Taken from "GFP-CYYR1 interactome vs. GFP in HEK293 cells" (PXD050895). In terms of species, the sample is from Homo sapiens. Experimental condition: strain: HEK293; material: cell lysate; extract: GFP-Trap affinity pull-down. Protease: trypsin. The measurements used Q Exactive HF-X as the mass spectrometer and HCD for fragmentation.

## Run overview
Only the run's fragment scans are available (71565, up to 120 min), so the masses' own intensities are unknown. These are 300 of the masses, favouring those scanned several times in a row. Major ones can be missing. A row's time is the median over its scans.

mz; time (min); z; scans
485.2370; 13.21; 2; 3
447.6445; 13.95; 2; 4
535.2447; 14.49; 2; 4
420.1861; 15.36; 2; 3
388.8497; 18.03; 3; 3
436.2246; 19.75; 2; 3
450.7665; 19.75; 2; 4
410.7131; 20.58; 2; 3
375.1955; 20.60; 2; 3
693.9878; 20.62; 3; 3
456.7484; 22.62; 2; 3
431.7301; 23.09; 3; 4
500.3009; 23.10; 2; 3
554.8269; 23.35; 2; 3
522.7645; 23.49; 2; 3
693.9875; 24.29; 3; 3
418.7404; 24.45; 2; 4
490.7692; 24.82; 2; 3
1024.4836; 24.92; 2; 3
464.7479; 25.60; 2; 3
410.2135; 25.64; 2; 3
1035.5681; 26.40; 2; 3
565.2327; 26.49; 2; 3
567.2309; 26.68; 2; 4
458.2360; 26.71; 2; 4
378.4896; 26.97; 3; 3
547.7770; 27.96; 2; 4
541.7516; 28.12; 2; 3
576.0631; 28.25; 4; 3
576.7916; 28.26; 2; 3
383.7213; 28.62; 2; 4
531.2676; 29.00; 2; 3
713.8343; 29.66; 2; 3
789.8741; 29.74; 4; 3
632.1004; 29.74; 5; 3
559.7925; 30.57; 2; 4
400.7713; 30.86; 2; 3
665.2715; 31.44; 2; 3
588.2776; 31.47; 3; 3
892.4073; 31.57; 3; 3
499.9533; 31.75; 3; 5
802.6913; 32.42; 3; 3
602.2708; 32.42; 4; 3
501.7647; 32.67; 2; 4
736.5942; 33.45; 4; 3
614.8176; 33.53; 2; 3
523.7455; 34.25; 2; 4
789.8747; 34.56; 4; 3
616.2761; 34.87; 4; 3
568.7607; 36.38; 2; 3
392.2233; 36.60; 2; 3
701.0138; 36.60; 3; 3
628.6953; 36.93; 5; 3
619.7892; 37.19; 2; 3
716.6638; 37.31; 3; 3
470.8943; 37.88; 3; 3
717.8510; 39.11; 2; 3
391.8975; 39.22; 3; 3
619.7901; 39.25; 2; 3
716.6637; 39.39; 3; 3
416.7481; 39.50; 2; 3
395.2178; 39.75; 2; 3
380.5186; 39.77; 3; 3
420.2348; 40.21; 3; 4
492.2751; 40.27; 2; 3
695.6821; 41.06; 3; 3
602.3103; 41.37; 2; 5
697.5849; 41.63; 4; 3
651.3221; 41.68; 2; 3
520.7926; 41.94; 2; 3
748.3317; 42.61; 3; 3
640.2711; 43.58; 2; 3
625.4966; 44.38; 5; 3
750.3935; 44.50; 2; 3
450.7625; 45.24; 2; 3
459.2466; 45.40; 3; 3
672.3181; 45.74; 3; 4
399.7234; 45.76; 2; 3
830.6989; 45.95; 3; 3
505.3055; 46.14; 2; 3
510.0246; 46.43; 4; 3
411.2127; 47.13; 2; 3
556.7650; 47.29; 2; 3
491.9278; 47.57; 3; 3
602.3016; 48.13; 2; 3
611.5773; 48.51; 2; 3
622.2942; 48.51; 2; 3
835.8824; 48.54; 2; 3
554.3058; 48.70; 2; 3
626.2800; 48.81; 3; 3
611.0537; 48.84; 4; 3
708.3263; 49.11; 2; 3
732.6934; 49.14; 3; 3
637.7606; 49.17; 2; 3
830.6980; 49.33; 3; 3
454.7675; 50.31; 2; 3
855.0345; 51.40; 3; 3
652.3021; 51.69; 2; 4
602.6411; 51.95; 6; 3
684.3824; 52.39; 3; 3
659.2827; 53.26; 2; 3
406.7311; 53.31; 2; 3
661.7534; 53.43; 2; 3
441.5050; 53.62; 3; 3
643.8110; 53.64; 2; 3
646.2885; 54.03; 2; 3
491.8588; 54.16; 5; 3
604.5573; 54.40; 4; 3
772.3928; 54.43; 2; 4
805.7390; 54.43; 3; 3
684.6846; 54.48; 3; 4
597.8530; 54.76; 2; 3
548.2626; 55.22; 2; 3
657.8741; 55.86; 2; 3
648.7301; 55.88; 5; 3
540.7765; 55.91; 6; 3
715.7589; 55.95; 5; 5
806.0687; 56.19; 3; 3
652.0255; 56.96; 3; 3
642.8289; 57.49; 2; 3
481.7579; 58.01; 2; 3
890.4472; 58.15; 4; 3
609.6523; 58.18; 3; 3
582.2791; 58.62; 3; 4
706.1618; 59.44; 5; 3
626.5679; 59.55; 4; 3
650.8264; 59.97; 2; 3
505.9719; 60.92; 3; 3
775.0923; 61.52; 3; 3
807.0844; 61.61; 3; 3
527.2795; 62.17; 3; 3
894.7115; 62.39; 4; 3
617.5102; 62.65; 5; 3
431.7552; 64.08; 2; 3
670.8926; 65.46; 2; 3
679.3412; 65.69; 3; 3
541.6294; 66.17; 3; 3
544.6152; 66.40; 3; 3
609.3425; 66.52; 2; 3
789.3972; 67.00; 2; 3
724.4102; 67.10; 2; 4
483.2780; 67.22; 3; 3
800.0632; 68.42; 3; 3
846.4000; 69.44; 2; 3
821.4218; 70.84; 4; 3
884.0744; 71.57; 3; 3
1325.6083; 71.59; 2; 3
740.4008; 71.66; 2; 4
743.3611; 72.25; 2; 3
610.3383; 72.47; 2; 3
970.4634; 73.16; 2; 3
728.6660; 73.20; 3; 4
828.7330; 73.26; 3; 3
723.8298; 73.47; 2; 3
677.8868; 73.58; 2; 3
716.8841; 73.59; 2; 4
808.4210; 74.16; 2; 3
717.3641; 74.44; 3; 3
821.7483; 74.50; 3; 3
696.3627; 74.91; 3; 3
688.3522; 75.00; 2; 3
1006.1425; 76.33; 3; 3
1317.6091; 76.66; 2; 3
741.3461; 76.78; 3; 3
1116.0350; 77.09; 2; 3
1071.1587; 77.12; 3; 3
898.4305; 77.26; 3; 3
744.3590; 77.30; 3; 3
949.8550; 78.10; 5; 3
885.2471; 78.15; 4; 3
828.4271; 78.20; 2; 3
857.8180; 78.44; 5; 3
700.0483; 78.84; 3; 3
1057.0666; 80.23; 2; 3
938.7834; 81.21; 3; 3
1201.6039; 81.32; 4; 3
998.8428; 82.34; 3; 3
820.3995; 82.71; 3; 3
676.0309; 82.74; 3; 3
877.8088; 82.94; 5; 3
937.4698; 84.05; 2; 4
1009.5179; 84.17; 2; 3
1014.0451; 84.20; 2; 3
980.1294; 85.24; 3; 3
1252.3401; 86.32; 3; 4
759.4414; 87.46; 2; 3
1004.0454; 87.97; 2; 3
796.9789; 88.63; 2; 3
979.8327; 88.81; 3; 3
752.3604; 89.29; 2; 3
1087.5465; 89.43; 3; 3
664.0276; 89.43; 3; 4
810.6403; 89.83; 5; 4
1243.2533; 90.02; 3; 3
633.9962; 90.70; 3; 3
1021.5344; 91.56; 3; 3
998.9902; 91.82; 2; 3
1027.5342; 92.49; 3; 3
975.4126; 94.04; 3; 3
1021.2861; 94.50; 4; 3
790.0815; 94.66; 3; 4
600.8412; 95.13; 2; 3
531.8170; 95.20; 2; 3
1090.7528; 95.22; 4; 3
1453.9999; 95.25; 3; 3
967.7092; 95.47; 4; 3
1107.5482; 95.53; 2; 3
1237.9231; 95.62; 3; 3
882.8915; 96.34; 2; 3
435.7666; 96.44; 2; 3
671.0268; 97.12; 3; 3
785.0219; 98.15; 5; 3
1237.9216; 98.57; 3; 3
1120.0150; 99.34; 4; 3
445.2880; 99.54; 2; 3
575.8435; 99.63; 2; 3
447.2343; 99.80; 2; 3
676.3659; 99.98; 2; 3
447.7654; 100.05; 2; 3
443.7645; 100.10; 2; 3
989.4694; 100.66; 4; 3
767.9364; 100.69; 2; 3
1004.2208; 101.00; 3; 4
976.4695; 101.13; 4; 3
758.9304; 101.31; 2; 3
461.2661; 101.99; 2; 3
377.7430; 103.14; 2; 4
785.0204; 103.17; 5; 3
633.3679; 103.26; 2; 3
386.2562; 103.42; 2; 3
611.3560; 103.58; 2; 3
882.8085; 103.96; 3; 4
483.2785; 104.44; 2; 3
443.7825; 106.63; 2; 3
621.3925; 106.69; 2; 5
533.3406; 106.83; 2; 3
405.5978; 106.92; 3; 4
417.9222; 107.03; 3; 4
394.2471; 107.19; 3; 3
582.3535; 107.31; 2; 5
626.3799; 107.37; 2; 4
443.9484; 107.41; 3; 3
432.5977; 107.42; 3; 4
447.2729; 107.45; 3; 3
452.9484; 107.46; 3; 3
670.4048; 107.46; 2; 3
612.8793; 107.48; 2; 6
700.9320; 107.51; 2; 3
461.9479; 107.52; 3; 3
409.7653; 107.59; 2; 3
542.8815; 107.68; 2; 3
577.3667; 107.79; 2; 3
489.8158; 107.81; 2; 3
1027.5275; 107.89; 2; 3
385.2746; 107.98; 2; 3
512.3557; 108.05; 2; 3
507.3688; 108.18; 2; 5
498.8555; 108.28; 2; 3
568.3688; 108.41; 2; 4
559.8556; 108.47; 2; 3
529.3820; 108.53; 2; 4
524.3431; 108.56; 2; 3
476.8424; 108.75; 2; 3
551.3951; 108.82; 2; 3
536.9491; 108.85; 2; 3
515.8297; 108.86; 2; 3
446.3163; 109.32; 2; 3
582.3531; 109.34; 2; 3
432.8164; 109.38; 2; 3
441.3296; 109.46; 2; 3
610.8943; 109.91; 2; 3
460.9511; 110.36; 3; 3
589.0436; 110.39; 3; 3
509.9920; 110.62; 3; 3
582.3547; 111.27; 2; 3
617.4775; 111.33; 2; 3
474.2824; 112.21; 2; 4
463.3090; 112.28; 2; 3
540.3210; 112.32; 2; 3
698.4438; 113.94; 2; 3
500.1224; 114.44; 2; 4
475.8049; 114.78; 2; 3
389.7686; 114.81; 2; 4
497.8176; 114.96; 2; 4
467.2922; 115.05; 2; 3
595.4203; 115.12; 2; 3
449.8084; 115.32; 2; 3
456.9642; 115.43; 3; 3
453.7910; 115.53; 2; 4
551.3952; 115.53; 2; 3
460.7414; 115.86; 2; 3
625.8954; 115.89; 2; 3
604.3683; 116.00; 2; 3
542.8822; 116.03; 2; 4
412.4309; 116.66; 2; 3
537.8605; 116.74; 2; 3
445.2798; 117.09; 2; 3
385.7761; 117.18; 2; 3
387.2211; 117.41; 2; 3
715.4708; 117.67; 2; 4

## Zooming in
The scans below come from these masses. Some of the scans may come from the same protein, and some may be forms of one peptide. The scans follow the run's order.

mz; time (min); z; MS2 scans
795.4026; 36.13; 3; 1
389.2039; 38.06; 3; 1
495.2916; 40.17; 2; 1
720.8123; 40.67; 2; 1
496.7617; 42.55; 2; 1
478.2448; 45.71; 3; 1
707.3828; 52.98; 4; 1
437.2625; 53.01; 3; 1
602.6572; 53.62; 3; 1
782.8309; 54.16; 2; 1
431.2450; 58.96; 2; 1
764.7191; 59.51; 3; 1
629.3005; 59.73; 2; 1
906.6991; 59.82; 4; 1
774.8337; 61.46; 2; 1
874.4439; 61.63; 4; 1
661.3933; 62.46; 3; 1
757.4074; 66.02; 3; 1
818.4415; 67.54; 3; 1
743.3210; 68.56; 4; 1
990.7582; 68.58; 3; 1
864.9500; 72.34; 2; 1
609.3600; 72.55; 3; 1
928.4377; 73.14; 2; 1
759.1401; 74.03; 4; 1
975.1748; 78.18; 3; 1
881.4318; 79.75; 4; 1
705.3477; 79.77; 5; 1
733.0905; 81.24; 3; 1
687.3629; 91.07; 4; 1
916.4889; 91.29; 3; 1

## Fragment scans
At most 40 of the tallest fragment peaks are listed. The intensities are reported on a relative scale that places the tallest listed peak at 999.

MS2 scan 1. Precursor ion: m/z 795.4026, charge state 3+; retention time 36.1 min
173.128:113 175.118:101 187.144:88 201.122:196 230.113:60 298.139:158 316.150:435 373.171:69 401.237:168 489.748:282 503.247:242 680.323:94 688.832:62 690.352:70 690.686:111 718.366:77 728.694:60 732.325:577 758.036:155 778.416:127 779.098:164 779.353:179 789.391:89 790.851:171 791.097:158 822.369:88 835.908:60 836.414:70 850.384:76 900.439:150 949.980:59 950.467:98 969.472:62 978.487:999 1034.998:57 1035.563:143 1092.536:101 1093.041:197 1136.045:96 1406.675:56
Annotation:
mz,ion
503.247,y_5
718.366,y_7 +SK
978.487,y_9 +PY
489.748,y_9++
778.416,y_14++
835.908,y_15++ +D
900.439,y_16++ +E
949.980,y_17++ +V
690.352,y_19+++ +IG
1092.536,y_20++ +D
728.694,y_20+++
1136.045,y_21++ +S
201.122,b_2 +LS
316.150,b_3 +D
969.472,y_18-H2O++
298.139,b_3-H2O
173.128,a_2
789.391,p-H2O+++
373.171,internal EDK
690.686,y_19+++ isotope
836.414,y_15++ isotope
1093.041,y_20++ isotope
Likeliest peptide: LSDIGVEDKSSFKPYSKPGSDK (strong)
Source protein: Zinc finger protein 503 (ZNF503, Q96F45)

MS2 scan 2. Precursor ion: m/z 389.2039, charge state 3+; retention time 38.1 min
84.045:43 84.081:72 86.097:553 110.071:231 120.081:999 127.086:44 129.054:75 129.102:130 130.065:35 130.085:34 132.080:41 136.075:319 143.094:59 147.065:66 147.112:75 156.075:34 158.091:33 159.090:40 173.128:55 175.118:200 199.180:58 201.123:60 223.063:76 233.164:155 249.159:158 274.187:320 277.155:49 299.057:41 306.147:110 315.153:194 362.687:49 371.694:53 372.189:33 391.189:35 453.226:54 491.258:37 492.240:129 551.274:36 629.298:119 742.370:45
Annotation:
mz,ion
175.118,y_1 +R
391.189,y_3 +SE
492.240,y_4 +T
629.298,y_5 +H
315.153,y_5++
371.694,y_6++ +L
453.226,y_7++ +Y
158.091,y_1-NH3
306.147,y_5-H2O++
362.687,y_6-H2O++
233.164,a_2
249.159,internal LY-CO
277.155,internal LY
84.045,E-H2O immonium
86.097,L/I immonium
110.071,H immonium
120.081,F immonium
136.075,Y immonium
Likeliest peptide: FLYLHTSER (very strong)
Source protein: Autophagy-related protein 2 homolog A (ATG2A, Q2TAZ0)

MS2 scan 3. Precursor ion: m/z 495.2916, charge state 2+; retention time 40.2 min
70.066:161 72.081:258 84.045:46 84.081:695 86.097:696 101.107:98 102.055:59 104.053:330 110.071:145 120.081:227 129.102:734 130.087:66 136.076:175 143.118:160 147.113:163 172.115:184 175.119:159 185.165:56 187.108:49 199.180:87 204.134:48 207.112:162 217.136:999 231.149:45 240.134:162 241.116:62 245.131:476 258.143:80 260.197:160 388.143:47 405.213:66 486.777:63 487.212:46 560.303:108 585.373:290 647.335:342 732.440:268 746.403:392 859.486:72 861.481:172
Annotation:
mz,ion
175.119,y_1 +R
585.373,y_5
732.440,y_6 +F
861.481,y_7 +E
258.143,b_2 +KE
405.213,b_3 +F
240.134,b_2-H2O
241.116,b_2-NH3
101.107,a_1
486.777,p-NH3++
70.066,P immonium
84.045,E-H2O immonium
84.081,K-NH3 immonium
86.097,L/I immonium
102.055,E immonium
120.081,F immonium
Likeliest peptide: KEFPSILR (very strong)
Source protein: Myeloid differentiation primary response protein MyD88 (MYD88, Q99836)

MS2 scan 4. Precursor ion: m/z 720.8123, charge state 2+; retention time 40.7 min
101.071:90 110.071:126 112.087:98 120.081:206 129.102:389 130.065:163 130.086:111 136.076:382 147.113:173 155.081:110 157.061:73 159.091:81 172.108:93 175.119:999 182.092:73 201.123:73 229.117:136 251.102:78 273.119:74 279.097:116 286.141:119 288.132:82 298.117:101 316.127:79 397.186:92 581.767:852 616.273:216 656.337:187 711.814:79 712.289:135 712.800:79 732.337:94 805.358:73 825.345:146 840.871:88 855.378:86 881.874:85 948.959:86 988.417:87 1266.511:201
Annotation:
mz,ion
175.119,y_1 +R
616.273,y_4 +YYD
581.767,y_8++
279.097,b_2 +YD
825.345,b_6
988.417,b_7 +Y
1266.511,b_9 +YD
273.119,y_2-NH3
251.102,a_2
711.814,p-H2O++
101.071,Q immonium
112.087,R-NH3 immonium
120.081,F immonium
136.076,Y immonium
Likeliest peptide: YDFQRDYYDR (weak)
Source protein: Heterogeneous nuclear ribonucleoproteins C1/C2 (HNRNPC, P07910), if the peptide is right

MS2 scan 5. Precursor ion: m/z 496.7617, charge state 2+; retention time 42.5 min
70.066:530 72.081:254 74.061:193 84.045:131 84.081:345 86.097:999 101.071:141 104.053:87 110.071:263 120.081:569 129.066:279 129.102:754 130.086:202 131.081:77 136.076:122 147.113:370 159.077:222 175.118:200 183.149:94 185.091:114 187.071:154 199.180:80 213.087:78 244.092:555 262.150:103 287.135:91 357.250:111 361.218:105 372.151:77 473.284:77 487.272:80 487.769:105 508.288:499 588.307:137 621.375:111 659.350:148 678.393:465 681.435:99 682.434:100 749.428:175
Annotation:
mz,ion
175.118,y_1 +R
262.150,y_2 +S
361.218,y_3 +V
508.288,y_4 +F
621.375,y_5 +I
678.393,y_6 +G
749.428,y_7 +A
129.066,b_2 +AG
244.092,b_3 +D
372.151,b_5 +AG
101.071,a_2
159.077,internal DA-CO
187.071,internal DA
72.081,V immonium
86.097,L/I immonium
120.081,F immonium
Likeliest peptide: AGDAGIFVSR (very strong)
Source protein: Protein scribble homolog (SCRIB, Q14160)

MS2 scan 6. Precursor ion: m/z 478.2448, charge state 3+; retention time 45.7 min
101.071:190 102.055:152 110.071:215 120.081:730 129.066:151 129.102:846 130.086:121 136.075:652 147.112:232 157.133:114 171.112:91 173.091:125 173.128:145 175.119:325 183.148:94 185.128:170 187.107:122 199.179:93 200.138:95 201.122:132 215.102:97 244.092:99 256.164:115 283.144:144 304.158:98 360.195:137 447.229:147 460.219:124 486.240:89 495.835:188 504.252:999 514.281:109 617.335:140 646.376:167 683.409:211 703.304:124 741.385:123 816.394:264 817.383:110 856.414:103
Annotation:
mz,ion
175.119,y_1 +R
360.195,y_3 +GQ
447.229,y_4 +S
504.252,y_5 +G
617.335,y_6 +I
129.066,b_2 +GA
244.092,b_3 +D
703.304,b_7
816.394,b_8 +L
486.240,y_5-H2O
101.071,a_2
460.219,internal IKDC
Likeliest peptide: GADIKDCLIGSGQR (very strong)
Source protein: Translation initiation factor eIF2B subunit gamma (EIF2B3, Q9NR50)

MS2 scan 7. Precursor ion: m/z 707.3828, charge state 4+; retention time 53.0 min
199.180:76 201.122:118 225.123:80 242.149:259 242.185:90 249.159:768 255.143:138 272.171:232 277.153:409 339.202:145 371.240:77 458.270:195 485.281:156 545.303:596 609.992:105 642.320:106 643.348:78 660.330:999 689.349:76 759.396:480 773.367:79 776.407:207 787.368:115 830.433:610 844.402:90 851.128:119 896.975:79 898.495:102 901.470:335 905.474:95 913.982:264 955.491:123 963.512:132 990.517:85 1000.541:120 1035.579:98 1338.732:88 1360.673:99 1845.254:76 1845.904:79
Annotation:
mz,ion
272.171,y_2 +PR
371.240,y_3 +V
458.270,y_4 +S
545.303,y_5 +S
660.330,y_6 +D
759.396,y_7 +V
830.433,y_8 +A
901.470,y_9 +A
1000.541,y_10 +V
1338.732,y_13 +PLQ
277.153,b_2 +YI
1360.673,b_11
913.982,b_15++
963.512,b_16++ +V
255.143,y_2-NH3
642.320,y_6-H2O
905.474,b_15-NH3++
990.517,b_17-NH3++
249.159,a_2
242.149,internal LQ
242.185,internal LK
339.202,internal PLQ
Likeliest peptide: YILKQQQEEAEKPLQVAAVDSSVPR (very strong)
Source protein: Myeloid differentiation primary response protein MyD88 (MYD88, Q99836)

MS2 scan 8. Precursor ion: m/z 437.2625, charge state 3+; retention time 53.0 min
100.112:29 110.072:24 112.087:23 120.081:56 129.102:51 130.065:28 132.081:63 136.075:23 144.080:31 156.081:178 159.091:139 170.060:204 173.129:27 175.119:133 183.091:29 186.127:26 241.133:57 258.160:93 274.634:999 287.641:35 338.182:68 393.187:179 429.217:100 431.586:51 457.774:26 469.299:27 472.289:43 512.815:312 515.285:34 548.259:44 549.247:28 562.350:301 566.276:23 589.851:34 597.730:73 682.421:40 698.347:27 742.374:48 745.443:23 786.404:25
Annotation:
mz,ion
175.119,y_1 +R
472.289,y_4 +PSI
682.421,y_6 +PL
469.299,y_8++ +VR
512.815,y_9++ +S
562.350,y_10++ +V
258.160,a_2
431.586,p-NH3+++
112.087,R-NH3 immonium
159.091,W immonium
Likeliest peptide: WVSVRPLPSIR (very strong)
Source protein: Zinc finger CCCH domain-containing protein 7B (ZC3H7B, Q9UGR2)

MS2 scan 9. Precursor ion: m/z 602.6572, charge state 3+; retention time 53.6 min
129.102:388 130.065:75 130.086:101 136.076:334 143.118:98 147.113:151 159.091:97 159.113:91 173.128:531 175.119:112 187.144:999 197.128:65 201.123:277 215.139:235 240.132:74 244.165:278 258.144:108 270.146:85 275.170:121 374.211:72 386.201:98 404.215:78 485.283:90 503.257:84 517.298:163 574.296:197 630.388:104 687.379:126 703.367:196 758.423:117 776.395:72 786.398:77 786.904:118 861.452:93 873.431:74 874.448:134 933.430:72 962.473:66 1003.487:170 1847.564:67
Annotation:
mz,ion
147.113,y_1 +K
244.165,y_2 +P
703.367,y_12++
129.102,y_1-H2O
130.086,y_1-NH3
270.146,b_3-H2O
159.113,a_2
136.076,Y immonium
Likeliest peptide: VSTLGLYMEANRQVPK (weak)
Source protein: Translation initiation factor eIF2B subunit gamma (EIF2B3, Q9NR50), if the peptide is right

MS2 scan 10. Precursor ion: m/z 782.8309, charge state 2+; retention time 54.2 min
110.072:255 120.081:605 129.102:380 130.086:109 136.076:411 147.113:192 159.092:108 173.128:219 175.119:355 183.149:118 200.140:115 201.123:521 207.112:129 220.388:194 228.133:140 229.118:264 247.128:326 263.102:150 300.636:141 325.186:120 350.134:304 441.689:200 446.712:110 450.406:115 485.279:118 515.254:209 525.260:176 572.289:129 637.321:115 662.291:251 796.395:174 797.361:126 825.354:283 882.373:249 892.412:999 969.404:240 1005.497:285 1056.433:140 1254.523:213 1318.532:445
Annotation:
mz,ion
247.128,y_2 +LD
515.254,b_5
662.291,b_6 +M(ox)
825.354,b_7 +Y
882.373,b_8 +G
441.689,b_8++
969.404,b_9 +S
1056.433,b_10 +S
1318.532,b_12 +FD
229.118,y_2-H2O
797.361,a_7
350.134,internal SFD
120.081,F immonium
136.076,Y immonium
Likeliest peptide: RSAAEM(ox)YGSSFDLD (very strong)
Source protein: a variant or close relative of Heterogeneous nuclear ribonucleoproteins C1/C2 (HNRNPC, P07910)

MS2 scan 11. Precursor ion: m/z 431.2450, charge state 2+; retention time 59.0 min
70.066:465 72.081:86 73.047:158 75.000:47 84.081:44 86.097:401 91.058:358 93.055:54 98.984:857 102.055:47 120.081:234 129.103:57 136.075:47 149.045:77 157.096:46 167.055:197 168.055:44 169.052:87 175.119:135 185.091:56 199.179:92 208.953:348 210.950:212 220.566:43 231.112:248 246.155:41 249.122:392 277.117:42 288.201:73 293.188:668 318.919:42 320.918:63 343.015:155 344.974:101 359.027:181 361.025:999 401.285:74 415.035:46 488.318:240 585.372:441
Compared with scan 3, this peptide measures about 128.09 Da lighter. Shared peaks include that scan's y_1 and y_5. Shifted by that mass: scan 3's b_3 to 277.117 (b_2 here).
Annotation:
mz,ion
175.119,y_1 +R
288.201,y_2 +L
401.285,y_3 +I
488.318,y_4 +S
585.372,y_5 +P
293.188,y_5++
277.117,b_2 +EF
102.055,a_1
249.122,a_2
157.096,internal PS-CO
185.091,internal PS
70.066,P immonium
86.097,L/I immonium
120.081,F immonium
Likeliest peptide: EFPSILR (very strong)
Source protein: Myeloid differentiation primary response protein MyD88 (MYD88, Q99836)

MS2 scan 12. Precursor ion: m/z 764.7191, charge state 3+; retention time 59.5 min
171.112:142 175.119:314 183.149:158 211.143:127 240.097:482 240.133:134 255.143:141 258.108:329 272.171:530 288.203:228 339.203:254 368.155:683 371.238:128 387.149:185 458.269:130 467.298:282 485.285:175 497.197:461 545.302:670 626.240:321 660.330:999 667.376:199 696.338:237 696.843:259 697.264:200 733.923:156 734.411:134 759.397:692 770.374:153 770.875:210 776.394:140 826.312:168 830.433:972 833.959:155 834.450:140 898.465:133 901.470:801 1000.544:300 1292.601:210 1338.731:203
Relative to scan 7, the neutral mass is about 534.37 Da lighter. Recurring here: that scan's y_4, y_5, y_6, y_7, y_8, y_9, y_10 and y_13. Shifted by that mass, divided by the ion's charge: scan 7's b_11 to 826.312 (b_7 here), b_16++ to 696.338 (b_12++ here).
Annotation:
mz,ion
175.119,y_1 +R
272.171,y_2 +P
371.238,y_3 +V
458.269,y_4 +S
545.302,y_5 +S
660.330,y_6 +D
759.397,y_7 +V
830.433,y_8 +A
901.470,y_9 +A
1000.544,y_10 +V
1338.731,y_13 +PLQ
733.923,y_14++ +K
833.959,y_16++ +AE
240.097,b_2 +(pyro)-QQ
368.155,b_3 +Q
497.197,b_4 +E
626.240,b_5 +E
826.312,b_7 +AE
1292.601,b_11
696.338,b_12++ +V
255.143,y_2-NH3
171.112,internal VA
183.149,internal PL-CO
211.143,internal PL
258.108,internal QE
339.203,internal PLQ
387.149,internal QEE
467.298,internal KPLQ
696.843,b_12++ isotope
Likeliest peptide: (pyro)-QQQEEAEKPLQVAAVDSSVPR (very strong)
Source protein: Myeloid differentiation primary response protein MyD88 (MYD88, Q99836)

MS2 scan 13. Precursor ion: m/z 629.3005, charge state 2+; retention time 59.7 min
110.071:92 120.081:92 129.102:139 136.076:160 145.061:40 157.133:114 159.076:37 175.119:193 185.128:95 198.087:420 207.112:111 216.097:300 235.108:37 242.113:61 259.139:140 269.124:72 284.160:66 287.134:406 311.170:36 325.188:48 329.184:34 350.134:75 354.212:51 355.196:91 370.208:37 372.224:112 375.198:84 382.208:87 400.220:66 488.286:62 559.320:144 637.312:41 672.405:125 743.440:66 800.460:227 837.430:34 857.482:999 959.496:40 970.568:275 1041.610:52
Annotation:
mz,ion
175.119,y_1 +R
637.312,y_5
837.430,y_7 +SL
235.108,b_2 +AY
350.134,b_3 +D
959.496,y_9-CH4SO
207.112,a_2
136.076,Y immonium
Likeliest peptide: AYDASLAM(ox)LMR (weak); else AYDASLAMLM(ox)R (very weak)
Source protein: Translation initiation factor eIF2B subunit gamma (EIF2B3, Q9NR50)

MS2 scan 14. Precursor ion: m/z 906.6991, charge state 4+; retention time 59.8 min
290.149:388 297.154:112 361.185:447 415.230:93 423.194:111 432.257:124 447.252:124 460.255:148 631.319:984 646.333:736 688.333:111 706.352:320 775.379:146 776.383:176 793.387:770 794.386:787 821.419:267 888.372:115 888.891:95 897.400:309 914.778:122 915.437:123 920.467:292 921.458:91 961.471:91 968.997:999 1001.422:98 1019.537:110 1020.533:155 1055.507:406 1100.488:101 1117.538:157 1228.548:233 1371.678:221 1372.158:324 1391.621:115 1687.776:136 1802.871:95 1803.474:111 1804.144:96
Annotation:
mz,ion
821.419,y_15++
920.467,y_17++ +PT
968.997,y_18++ +P
646.333,y_18+++
1371.678,y_26++
914.778,y_26+++
1055.507,y_30+++
290.149,b_3 +AFA
361.185,b_4 +A
460.255,b_5 +V
1687.776,b_17
1117.538,b_23++
961.471,b_10-H2O
432.257,a_5
297.154,internal PAQ
423.194,internal PTSH
Likeliest peptide: AFAAVPTSHPPEDAPAQPPTPGPAASPEQLSFRER (weak)
Source protein: Protein scribble homolog (SCRIB, Q14160), if the peptide is right

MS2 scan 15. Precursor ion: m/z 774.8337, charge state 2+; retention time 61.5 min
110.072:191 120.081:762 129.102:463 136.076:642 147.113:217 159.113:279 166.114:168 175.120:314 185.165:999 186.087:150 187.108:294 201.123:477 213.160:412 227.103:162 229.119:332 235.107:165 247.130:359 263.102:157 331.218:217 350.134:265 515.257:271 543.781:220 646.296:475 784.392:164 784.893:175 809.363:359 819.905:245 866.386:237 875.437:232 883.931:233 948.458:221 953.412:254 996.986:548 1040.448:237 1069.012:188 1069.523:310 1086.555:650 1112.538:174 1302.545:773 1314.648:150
Against scan 10, the neutral mass is about 15.99 Da lighter. Recurring here: scan 10's b_5 and y_2. Moved by the same mass: scan 10's b_6 to 646.296, b_7 to 809.363, b_8 to 866.386, b_9 to 953.412, b_10 to 1040.448.
Annotation:
mz,ion
247.130,y_2 +LD
515.257,b_5
646.296,b_6 +M
809.363,b_7 +Y
866.386,b_8 +G
953.412,b_9 +S
1040.448,b_10 +S
1302.545,b_12 +FD
229.119,y_2-H2O
350.134,internal SFD
120.081,F immonium
136.076,Y immonium
Likeliest peptide: RSAAEMYGSSFDLD (very strong)
Source protein: a variant or close relative of Heterogeneous nuclear ribonucleoproteins C1/C2 (HNRNPC, P07910)

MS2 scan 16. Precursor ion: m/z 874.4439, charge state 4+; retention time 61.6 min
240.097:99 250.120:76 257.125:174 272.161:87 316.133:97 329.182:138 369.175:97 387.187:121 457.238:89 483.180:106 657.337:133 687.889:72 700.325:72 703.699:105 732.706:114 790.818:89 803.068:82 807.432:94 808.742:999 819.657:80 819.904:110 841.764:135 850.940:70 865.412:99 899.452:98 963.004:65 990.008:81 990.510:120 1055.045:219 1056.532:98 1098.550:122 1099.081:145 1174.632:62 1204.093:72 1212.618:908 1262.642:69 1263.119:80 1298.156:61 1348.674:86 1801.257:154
Annotation:
mz,ion
250.120,y_2 +CK
657.337,y_7
807.432,y_16++
963.004,y_19++ +SHS
1055.045,y_21++ +PS
703.699,y_21+++
1098.550,y_22++ +S
732.706,y_22+++
1212.618,y_24++ +PM
808.742,y_24+++
841.764,y_25+++ +V
329.182,b_3 +SLQ
457.238,b_4 +Q
700.325,b_6 +QD
1204.093,y_24-NH3++
257.125,internal QQ
272.161,internal VTA
316.133,internal PMS
387.187,internal DVTA
Likeliest peptide: SLQQQDVTAVPMSPSSHSPEGRPPPLLPGGPVCK isolated at M+1 (strong)
Source protein: Polyamine deacetylase HDAC10 (HDAC10, Q969S8)

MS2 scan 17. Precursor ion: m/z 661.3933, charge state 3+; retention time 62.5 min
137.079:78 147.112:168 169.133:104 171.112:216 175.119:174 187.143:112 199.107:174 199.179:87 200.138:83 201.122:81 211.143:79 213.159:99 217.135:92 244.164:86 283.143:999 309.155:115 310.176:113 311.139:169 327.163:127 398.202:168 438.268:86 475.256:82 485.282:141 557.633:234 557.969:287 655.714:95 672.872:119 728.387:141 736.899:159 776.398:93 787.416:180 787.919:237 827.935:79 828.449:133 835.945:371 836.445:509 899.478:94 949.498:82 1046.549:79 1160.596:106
Annotation:
mz,ion
175.119,y_1 +R
949.498,y_9
475.256,y_9++
655.714,p-NH3+++
Likeliest peptide: RGGGLRLPLLPPESPGPLR (weak)
Source protein: Protein scribble homolog (SCRIB, Q14160), if the peptide is right

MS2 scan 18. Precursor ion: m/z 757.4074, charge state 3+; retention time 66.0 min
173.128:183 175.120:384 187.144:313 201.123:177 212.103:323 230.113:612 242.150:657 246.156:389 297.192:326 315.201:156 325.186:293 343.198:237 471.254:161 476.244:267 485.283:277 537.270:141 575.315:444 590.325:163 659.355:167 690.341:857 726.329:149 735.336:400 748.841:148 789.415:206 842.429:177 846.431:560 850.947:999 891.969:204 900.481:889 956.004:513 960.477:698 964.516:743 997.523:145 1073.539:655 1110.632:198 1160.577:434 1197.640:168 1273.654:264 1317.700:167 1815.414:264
Annotation:
mz,ion
175.120,y_1 +R
246.156,y_2 +A
476.244,y_4 +TE
575.315,y_5 +V
690.341,y_6 +D
789.415,y_7 +V
846.431,y_8 +G
960.477,y_9 +N
1073.539,y_10 +I
1160.577,y_11 +S
1273.654,y_12 +L
850.947,y_16++
900.481,y_17++ +V
964.516,y_18++ +Q
230.113,b_3 +AGT
343.198,b_4 +L
471.254,b_5 +Q
997.523,b_10
1110.632,b_11 +L
1197.640,b_12 +S
842.429,y_16-NH3++
891.969,y_17-NH3++
956.004,y_18-NH3++
212.103,b_3-H2O
325.186,b_4-H2O
590.325,b_12-H2O++
315.201,a_4
173.128,internal LS-CO
201.123,internal LS
242.150,internal LQ
Likeliest peptide: AGTLQVGDRVLSINGVDVTEAR (very strong)
Source protein: Protein scribble homolog (SCRIB, Q14160)

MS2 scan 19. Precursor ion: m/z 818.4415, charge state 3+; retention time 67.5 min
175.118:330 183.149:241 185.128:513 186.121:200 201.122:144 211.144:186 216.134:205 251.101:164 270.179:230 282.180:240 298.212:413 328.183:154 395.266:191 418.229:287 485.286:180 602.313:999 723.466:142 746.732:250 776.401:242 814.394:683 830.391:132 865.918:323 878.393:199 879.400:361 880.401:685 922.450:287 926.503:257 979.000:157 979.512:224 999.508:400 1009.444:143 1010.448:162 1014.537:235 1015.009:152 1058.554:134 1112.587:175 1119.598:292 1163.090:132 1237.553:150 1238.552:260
Annotation:
mz,ion
418.229,y_4
602.313,y_6 +PS
814.394,y_8 +PD
999.508,y_10 +GK
1112.587,y_11 +I
830.391,y_16++
865.918,y_17++ +A
922.450,y_18++ +L
979.000,y_19++ +L
1014.537,y_20++ +A
1119.598,y_22++ +PL
746.732,y_22+++
1163.090,y_23++ +S
216.134,b_2 +KS
723.466,b_7
926.503,b_18++
1058.554,b_21-NH3++
183.149,internal PL-CO
185.128,internal LA
211.144,internal PL
282.180,internal PLA
298.212,internal LAL
395.266,internal PLAL
Likeliest peptide: KSPLALLAQTCSQIGKPDPSPSSK (very strong)
Source protein: Zinc finger protein 503 (ZNF503, Q96F45)

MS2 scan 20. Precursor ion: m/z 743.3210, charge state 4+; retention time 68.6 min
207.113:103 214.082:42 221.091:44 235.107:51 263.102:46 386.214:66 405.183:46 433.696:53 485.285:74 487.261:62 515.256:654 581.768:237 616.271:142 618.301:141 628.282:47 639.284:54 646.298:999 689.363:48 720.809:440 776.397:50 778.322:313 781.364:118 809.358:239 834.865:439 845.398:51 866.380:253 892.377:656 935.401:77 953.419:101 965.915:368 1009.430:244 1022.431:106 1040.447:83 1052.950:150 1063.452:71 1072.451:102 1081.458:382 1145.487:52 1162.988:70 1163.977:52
Relative to scan 15, the neutral mass is about 1421.60 Da heavier. Shared peaks include scan 15's b_5, b_6, b_7, b_8, b_9 and b_10.
Annotation:
mz,ion
616.271,y_4
581.768,y_8++
639.284,y_9++ +D
720.809,y_10++ +Y
778.322,y_11++ +D
834.865,y_12++ +L
892.377,y_13++ +D
965.915,y_14++ +F
1009.430,y_15++ +S
1052.950,y_16++ +S
1081.458,y_17++ +G
1162.988,y_18++ +Y
386.214,b_4
515.256,b_5 +E
646.298,b_6 +M
809.358,b_7 +Y
405.183,b_7++
866.380,b_8 +G
433.696,b_8++
953.419,b_9 +S
1040.447,b_10 +S
1145.487,y_8-NH3
1072.451,y_17-H2O++
628.282,b_6-H2O
935.401,b_9-H2O
1022.431,b_10-H2O
487.261,a_5
618.301,a_6
781.364,a_7
207.113,internal SF-CO
221.091,internal YG
235.107,internal SF
263.102,internal FD
Likeliest peptide: RSAAEMYGSSFDLDYDFQRDYYDR (very strong)
Source protein: a variant or close relative of Heterogeneous nuclear ribonucleoproteins C1/C2 (HNRNPC, P07910)

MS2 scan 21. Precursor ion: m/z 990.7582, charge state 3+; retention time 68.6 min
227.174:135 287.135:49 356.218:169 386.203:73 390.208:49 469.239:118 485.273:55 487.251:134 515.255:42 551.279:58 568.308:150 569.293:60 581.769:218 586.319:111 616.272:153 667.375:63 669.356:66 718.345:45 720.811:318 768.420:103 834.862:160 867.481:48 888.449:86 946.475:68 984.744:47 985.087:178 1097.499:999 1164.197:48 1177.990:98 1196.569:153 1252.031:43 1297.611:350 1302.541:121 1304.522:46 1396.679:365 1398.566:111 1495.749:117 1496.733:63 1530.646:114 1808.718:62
Same neutral mass as scan 20, in a different charge state and at about the same time. The peaks in common include scan 20's b_5, y_4, y_8++, y_10++ and y_12++.
Annotation:
mz,ion
616.272,y_4
581.769,y_8++
720.811,y_10++ +YD
834.862,y_12++ +LD
515.255,b_5
1302.541,b_12
1530.646,b_14 +LD
1808.718,b_16 +YD
1177.990,b_20++
1398.566,b_23++ +YYD
984.744,p-H2O+++
985.087,p-NH3+++
Likeliest peptide: RSAAEMYGSSFDLDYDFQRDYYDR (strong)
Source protein: a variant or close relative of Heterogeneous nuclear ribonucleoproteins C1/C2 (HNRNPC, P07910)
Probable second peptide in the scan: TVTNAVVTVPAYFNDSQR, 2+, precursor 991.50. Ions: y_3 390.208, b_5 487.251, b_6 586.319, y_9 1097.499, y_10 1196.569, y_11 1297.611, y_12 1396.679, y_13 1495.749

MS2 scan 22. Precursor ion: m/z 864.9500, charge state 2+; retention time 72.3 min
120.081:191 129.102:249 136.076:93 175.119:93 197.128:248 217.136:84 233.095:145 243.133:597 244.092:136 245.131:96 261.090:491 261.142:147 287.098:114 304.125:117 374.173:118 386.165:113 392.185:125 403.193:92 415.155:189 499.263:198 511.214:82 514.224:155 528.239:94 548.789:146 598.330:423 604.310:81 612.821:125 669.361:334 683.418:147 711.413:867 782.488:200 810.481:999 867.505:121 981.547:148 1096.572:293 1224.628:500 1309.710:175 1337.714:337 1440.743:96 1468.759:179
Annotation:
mz,ion
261.142,y_2 +EI
392.185,y_3 +M
499.263,b_4
598.330,b_5 +V
711.413,b_6 +I
810.481,b_7 +V
867.505,b_8 +G
981.547,b_9 +N
1096.572,b_10 +D
548.789,b_10++
1224.628,b_11 +Q
612.821,b_11++
1337.714,b_12 +L
669.361,b_12++
1468.759,b_13 +M
243.133,y_2-H2O
374.173,y_3-H2O
604.310,b_11-NH3++
683.418,a_6
782.488,a_7
217.136,internal LM-CO
233.095,internal ME-CO
244.092,internal NE
245.131,internal LM
261.090,internal ME
287.098,internal GND
386.165,internal VGND
415.155,internal GNDQ
Likeliest peptide: RVNEVIVGNDQLMEI (very strong)
Source protein: Translation initiation factor eIF2B subunit gamma (EIF2B3, Q9NR50)

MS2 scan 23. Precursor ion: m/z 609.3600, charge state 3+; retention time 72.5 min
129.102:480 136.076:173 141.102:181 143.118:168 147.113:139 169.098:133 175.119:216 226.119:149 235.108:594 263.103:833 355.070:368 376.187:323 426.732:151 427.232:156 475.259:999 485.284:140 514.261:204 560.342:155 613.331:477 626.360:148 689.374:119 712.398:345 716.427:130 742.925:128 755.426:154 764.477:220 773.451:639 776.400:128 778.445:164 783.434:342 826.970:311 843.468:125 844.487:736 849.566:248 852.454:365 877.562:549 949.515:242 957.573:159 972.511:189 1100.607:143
Annotation:
mz,ion
175.119,y_1 +R
626.360,y_6
852.454,y_8 +PE
426.732,y_8++
949.515,y_9 +P
475.259,y_9++
764.477,b_8
877.562,b_9 +L
849.566,a_9
427.232,y_8++ isotope
Likeliest peptide: GGGLRLPLLPPESPGPLR (strong)
Source protein: Protein scribble homolog (SCRIB, Q14160)
Probable second peptide in the scan: DFLAGGVAAAISK, 2+, precursor 610.34. Ions: y_1 147.113, b_2 263.103, b_3 376.187, y_6 560.342, y_8 716.427, y_9 773.451, y_10 844.487, y_11 957.573

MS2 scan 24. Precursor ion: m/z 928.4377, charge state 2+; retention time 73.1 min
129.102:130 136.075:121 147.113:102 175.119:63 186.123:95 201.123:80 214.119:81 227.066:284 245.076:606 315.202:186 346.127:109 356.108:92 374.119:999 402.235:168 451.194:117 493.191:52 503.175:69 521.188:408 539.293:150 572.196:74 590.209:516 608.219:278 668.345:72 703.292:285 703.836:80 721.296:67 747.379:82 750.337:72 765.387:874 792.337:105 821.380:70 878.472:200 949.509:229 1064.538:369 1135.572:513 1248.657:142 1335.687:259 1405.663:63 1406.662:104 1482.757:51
Annotation:
mz,ion
147.113,y_1 +K
315.202,y_3 +PA
402.235,y_4 +S
539.293,y_5 +H
765.387,y_7 +PE
878.472,y_8 +L
949.509,y_9 +A
1064.538,y_10 +D
1135.572,y_11 +A
1248.657,y_12 +L
1335.687,y_13 +S
1482.757,y_14 +F
245.076,b_2 +(ac)-SD
374.119,b_3 +E
521.188,b_4 +F
608.219,b_5 +S
721.296,b_6 +L
792.337,b_7 +A
129.102,y_1-H2O
201.123,y_2-NH3
747.379,y_7-H2O
227.066,b_2-H2O
356.108,b_3-H2O
503.175,b_4-H2O
590.209,b_5-H2O
703.292,b_6-H2O
346.127,a_3
493.191,a_4
451.194,internal PEHS
Likeliest peptide: (ac)-SDEFSLADALPEHSPAK (very strong)
Source protein: MAPK-interacting and spindle-stabilizing protein-like (MAPK1IP1L, Q8NDC0)

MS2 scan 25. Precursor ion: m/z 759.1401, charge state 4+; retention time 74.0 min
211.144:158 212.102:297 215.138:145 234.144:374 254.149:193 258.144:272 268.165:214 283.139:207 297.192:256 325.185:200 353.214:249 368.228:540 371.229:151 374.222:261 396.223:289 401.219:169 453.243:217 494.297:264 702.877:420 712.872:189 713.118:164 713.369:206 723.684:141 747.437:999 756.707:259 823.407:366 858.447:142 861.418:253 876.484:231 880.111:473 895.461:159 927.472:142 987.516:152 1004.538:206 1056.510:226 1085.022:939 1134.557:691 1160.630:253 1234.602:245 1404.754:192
Annotation:
mz,ion
234.144,y_2 +SK
494.297,y_4 +FI
297.192,y_5++ +V
747.437,y_7 +PG
374.222,y_7++
876.484,y_8 +E
1004.538,y_9 +Q
1160.630,y_11 +GV
1404.754,y_13 +PF
702.877,y_13++
858.447,y_16++ +SSH
1056.510,y_20++
1085.022,y_21++ +G
723.684,y_21+++
1134.557,y_22++ +V
756.707,y_22+++
1234.602,y_24++ +SI
823.407,y_24+++
880.111,y_26+++ +GL
712.872,y_28++++ +PL
283.139,b_4
396.223,b_5 +L
453.243,b_6 +G
987.516,y_9-NH3
368.228,a_5
211.144,internal PL
212.102,internal GGP
254.149,internal PGV
258.144,internal GLS
268.165,internal GPL
325.185,internal GGPL
371.229,internal LGLS
401.219,internal PFGV
713.118,y_28++++ isotope
713.369,y_28++++ 2nd isotope
Likeliest peptide: AGGPLGLSIVGGSDHSSHPFGVQEPGVFISK (very strong)
Source protein: Protein scribble homolog (SCRIB, Q14160)

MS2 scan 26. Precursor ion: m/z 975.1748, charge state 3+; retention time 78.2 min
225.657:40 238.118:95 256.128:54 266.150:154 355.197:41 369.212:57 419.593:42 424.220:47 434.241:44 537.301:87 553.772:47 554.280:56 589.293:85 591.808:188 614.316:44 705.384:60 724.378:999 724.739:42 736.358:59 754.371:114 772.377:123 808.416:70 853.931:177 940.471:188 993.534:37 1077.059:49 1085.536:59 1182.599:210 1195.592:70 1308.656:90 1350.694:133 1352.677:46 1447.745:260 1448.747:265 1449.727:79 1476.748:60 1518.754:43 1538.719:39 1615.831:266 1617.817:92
Annotation:
mz,ion
1085.536,y_9
1182.599,y_10 +P
591.808,y_10++
1350.694,y_12 +PA
1447.745,y_13 +P
724.378,y_13++
1615.831,y_15 +PA
808.416,y_15++
355.197,b_4
614.316,b_7 +STA
772.377,b_9 +SA
940.471,b_11 +PA
1195.592,b_14 +PSA
1308.656,b_15 +L
1476.748,b_17 +PA
424.220,b_5-H2O
754.371,b_9-H2O
238.118,internal SAP-H2O
256.128,internal SAP
266.150,internal PAP
369.212,internal PSAL
434.241,internal PAPPA
537.301,internal PAPSAL
1448.747,y_13 isotope
Likeliest peptide: SPLGSTASAPAPSALPAPPAPPVFHGMLER (strong)
Source protein: Histone-lysine N-methyltransferase SETDB1 (SETDB1, Q15047)

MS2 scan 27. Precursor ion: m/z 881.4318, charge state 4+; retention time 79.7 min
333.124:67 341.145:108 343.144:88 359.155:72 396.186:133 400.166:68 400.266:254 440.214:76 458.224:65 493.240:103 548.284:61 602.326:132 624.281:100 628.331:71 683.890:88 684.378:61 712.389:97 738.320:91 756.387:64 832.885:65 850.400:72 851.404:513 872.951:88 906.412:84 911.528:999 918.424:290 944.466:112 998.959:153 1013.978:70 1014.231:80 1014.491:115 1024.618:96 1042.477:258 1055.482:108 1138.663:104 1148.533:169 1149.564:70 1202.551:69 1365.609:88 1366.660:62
Annotation:
mz,ion
918.424,y_8
1055.482,y_9 +H
1202.551,y_10 +F
1365.609,y_11 +Y
832.885,y_14++ +DAI
906.412,y_15++ +F
998.959,y_17++ +GQ
1042.477,y_18++ +S
359.155,b_3 +ETQ
458.224,b_4 +V
628.331,b_6 +LG
341.145,b_3-H2O
440.214,b_4-H2O
Likeliest peptide: ETQVLGKEELQALSGQFDAIYFHPSTFHCAR (strong)
Source protein: Polyamine deacetylase HDAC10 (HDAC10, Q969S8)

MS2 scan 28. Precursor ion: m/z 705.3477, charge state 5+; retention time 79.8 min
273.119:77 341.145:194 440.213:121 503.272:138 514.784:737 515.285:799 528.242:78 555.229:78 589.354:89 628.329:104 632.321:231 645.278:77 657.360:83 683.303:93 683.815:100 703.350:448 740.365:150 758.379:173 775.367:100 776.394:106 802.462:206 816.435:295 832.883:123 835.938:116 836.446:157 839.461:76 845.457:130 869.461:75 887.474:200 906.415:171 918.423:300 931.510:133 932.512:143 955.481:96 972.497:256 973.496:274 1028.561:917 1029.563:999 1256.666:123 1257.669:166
The same neutral mass as scan 27, at another charge and at about the same time. Recurring here: scan 27's b_6, y_8, y_14++ and y_15++.
Annotation:
mz,ion
918.423,y_8
528.242,y_9++ +H
683.303,y_11++ +YF
775.367,y_13++ +AI
832.883,y_14++ +D
906.415,y_15++ +F
628.329,b_6
341.145,b_3-H2O
440.213,b_4-H2O
Likeliest peptide: ETQVLGKEELQALSGQFDAIYFHPSTFHCAR (weak)
Source protein: Polyamine deacetylase HDAC10 (HDAC10, Q969S8), if the peptide is right
Probable second peptide in the scan: TILSNQTVDIPENVDITLK, 3+, precursor 705.05. Ions: y_5 589.354, y_7 802.462, y_8 931.510, b_9 972.497, y_9 1028.561, y_11 1256.666

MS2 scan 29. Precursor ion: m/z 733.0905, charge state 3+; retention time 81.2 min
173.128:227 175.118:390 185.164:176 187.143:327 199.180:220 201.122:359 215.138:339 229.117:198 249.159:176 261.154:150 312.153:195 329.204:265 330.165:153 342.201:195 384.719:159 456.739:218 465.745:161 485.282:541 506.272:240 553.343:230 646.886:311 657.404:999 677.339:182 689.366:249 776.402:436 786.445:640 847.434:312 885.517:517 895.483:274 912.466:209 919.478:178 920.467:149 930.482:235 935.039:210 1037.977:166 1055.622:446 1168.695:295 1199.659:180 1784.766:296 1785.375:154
Annotation:
mz,ion
175.118,y_1 +R
657.404,y_6
329.204,y_6++
786.445,y_7 +E
885.517,y_8 +V
1055.622,y_10 +GL
1168.695,y_11 +L
330.165,b_3 +(ac)-SSL
930.482,b_9
465.745,b_9++
1199.659,b_12 +VLG
384.719,y_7-H2O++
312.153,b_3-H2O
912.466,b_9-H2O
456.739,b_9-H2O++
506.272,b_10-H2O++
173.128,internal SL-CO
201.122,internal SL
229.117,internal VE
342.201,internal LVE
Likeliest peptide: (ac)-SSLSGKVQTVLGLVEPSKLGR (strong)
Source protein: N-acetyltaurine hydrolase (PTER, Q96BW5)

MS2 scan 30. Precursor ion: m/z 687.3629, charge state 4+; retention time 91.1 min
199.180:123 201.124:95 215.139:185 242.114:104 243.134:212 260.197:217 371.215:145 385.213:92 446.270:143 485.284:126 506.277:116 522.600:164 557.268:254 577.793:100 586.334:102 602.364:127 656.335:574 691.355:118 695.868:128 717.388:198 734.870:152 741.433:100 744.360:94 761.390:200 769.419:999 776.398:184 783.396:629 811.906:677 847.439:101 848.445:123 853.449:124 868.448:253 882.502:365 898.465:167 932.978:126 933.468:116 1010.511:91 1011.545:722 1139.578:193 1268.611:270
Annotation:
mz,ion
260.197,y_2 +LK
1139.578,y_9
1268.611,y_10 +E
691.355,y_11++ +I
734.870,y_12++ +S
783.396,y_13++ +P
522.600,y_13+++
811.906,y_14++ +G
868.448,y_15++ +L
932.978,y_16++ +E
557.268,b_5
656.335,b_6 +V
769.419,b_7 +L
385.213,b_7++
882.502,b_8 +L
1011.545,b_9 +E
506.277,b_9++
201.124,internal SI
215.139,internal LE-CO
242.114,internal GPS
243.134,internal LE
Likeliest peptide: LGRDDVLLELGPSIEEDCQKYILK (very strong)
Source protein: Myeloid differentiation primary response protein MyD88 (MYD88, Q99836)

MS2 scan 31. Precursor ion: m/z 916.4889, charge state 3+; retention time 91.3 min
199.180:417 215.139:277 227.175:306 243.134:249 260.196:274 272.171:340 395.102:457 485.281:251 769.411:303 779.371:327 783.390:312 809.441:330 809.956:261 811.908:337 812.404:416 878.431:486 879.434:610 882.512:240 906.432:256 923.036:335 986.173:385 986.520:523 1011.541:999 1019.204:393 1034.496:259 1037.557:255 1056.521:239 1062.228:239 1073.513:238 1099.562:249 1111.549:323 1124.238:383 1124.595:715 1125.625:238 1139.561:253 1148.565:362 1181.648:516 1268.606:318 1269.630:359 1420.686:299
Annotation:
mz,ion
260.196,y_2 +LK
1139.561,y_9
1268.606,y_10 +E
783.390,y_13++ +PSI
811.908,y_14++ +G
769.411,b_7
882.512,b_8 +L
1011.541,b_9 +E
1181.648,b_11 +LG
1037.557,y_18-NH3++
812.404,y_14++ isotope
Likeliest peptide: LGRDDVLLELGPSIEEDCQKYILK isolated at M+1 (strong)
Source protein: Myeloid differentiation primary response protein MyD88 (MYD88, Q99836)

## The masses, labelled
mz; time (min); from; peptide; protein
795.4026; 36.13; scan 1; LSDIGVEDKSSFKPYSKPGSDK; ZNF503
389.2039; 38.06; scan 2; FLYLHTSER; ATG2A
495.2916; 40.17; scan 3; KEFPSILR; MYD88
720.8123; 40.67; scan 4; YDFQRDYYDR (uncertain); HNRNPC, if the peptide is right
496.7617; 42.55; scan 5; AGDAGIFVSR; SCRIB
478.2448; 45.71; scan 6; GADIKDCLIGSGQR; EIF2B3
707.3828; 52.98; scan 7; YILKQQQEEAEKPLQVAAVDSSVPR; MYD88
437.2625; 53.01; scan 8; WVSVRPLPSIR; ZC3H7B
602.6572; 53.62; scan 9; VSTLGLYMEANRQVPK (uncertain); EIF2B3, if the peptide is right
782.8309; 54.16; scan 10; RSAAEM(ox)YGSSFDLD; a variant or close relative of HNRNPC
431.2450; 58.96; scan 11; EFPSILR; MYD88
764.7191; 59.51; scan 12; (pyro)-QQQEEAEKPLQVAAVDSSVPR; MYD88
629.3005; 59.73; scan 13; AYDASLAM(ox)LMR (site uncertain); EIF2B3
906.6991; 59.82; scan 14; AFAAVPTSHPPEDAPAQPPTPGPAASPEQLSFRER (uncertain); SCRIB, if the peptide is right
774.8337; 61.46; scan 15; RSAAEMYGSSFDLD; a variant or close relative of HNRNPC
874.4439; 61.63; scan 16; SLQQQDVTAVPMSPSSHSPEGRPPPLLPGGPVCK isolated at M+1; HDAC10
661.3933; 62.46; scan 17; RGGGLRLPLLPPESPGPLR (uncertain); SCRIB, if the peptide is right
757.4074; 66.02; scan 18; AGTLQVGDRVLSINGVDVTEAR; SCRIB
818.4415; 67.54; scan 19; KSPLALLAQTCSQIGKPDPSPSSK; ZNF503
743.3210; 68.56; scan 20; RSAAEMYGSSFDLDYDFQRDYYDR; a variant or close relative of HNRNPC
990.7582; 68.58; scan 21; RSAAEMYGSSFDLDYDFQRDYYDR; a variant or close relative of HNRNPC
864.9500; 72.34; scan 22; RVNEVIVGNDQLMEI; EIF2B3
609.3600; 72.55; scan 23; GGGLRLPLLPPESPGPLR; SCRIB
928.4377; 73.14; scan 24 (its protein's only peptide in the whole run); (ac)-SDEFSLADALPEHSPAK; MAPK1IP1L (rests on one peptide)
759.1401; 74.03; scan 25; AGGPLGLSIVGGSDHSSHPFGVQEPGVFISK; SCRIB
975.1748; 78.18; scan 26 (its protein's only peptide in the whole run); SPLGSTASAPAPSALPAPPAPPVFHGMLER; SETDB1 (rests on one peptide)
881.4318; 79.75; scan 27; ETQVLGKEELQALSGQFDAIYFHPSTFHCAR; HDAC10
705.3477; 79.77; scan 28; ETQVLGKEELQALSGQFDAIYFHPSTFHCAR (uncertain); HDAC10, if the peptide is right
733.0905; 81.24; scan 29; (ac)-SSLSGKVQTVLGLVEPSKLGR; PTER
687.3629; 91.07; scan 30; LGRDDVLLELGPSIEEDCQKYILK; MYD88
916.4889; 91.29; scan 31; LGRDDVLLELGPSIEEDCQKYILK isolated at M+1; MYD88

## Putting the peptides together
- Scans 1 and 19: 2 peptides of Zinc finger protein 503 (ZNF503, Q96F45). These scans cover residues 110-133 and 164-185 of its 646 residues.
- Scans 3, 7, 11, 12, 30 and 31: 5 peptides of Myeloid differentiation primary response protein MyD88 (MYD88, Q99836). These scans cover residues 96-140 and 262-269 of its 296 residues.
- Scans 5, 18, 23 and 25: 4 peptides of Protein scribble homolog (SCRIB, Q14160). These scans cover residues 841-858, 887-896, 906-927 and 1010-1040 of its 1655 residues. Scans 14 and 17 may belong here too.
- Scans 6, 13 and 22: 3 peptides of Translation initiation factor eIF2B subunit gamma (EIF2B3, Q9NR50). These scans cover residues 123-133, 418-431 and 438-452 of its 452 residues. Scan 9 may belong here too.
- Scans 10, 15, 20 and 21: 2 peptides of Heterogeneous nuclear ribonucleoproteins C1/C2 (HNRNPC, P07910) or of its close relatives. Scan 4 may belong here too.
- Scans 16 and 27: 2 peptides of Polyamine deacetylase HDAC10 (HDAC10, Q969S8). These scans cover residues 74-104 and 356-389 of its 669 residues. Scan 28 may belong here too.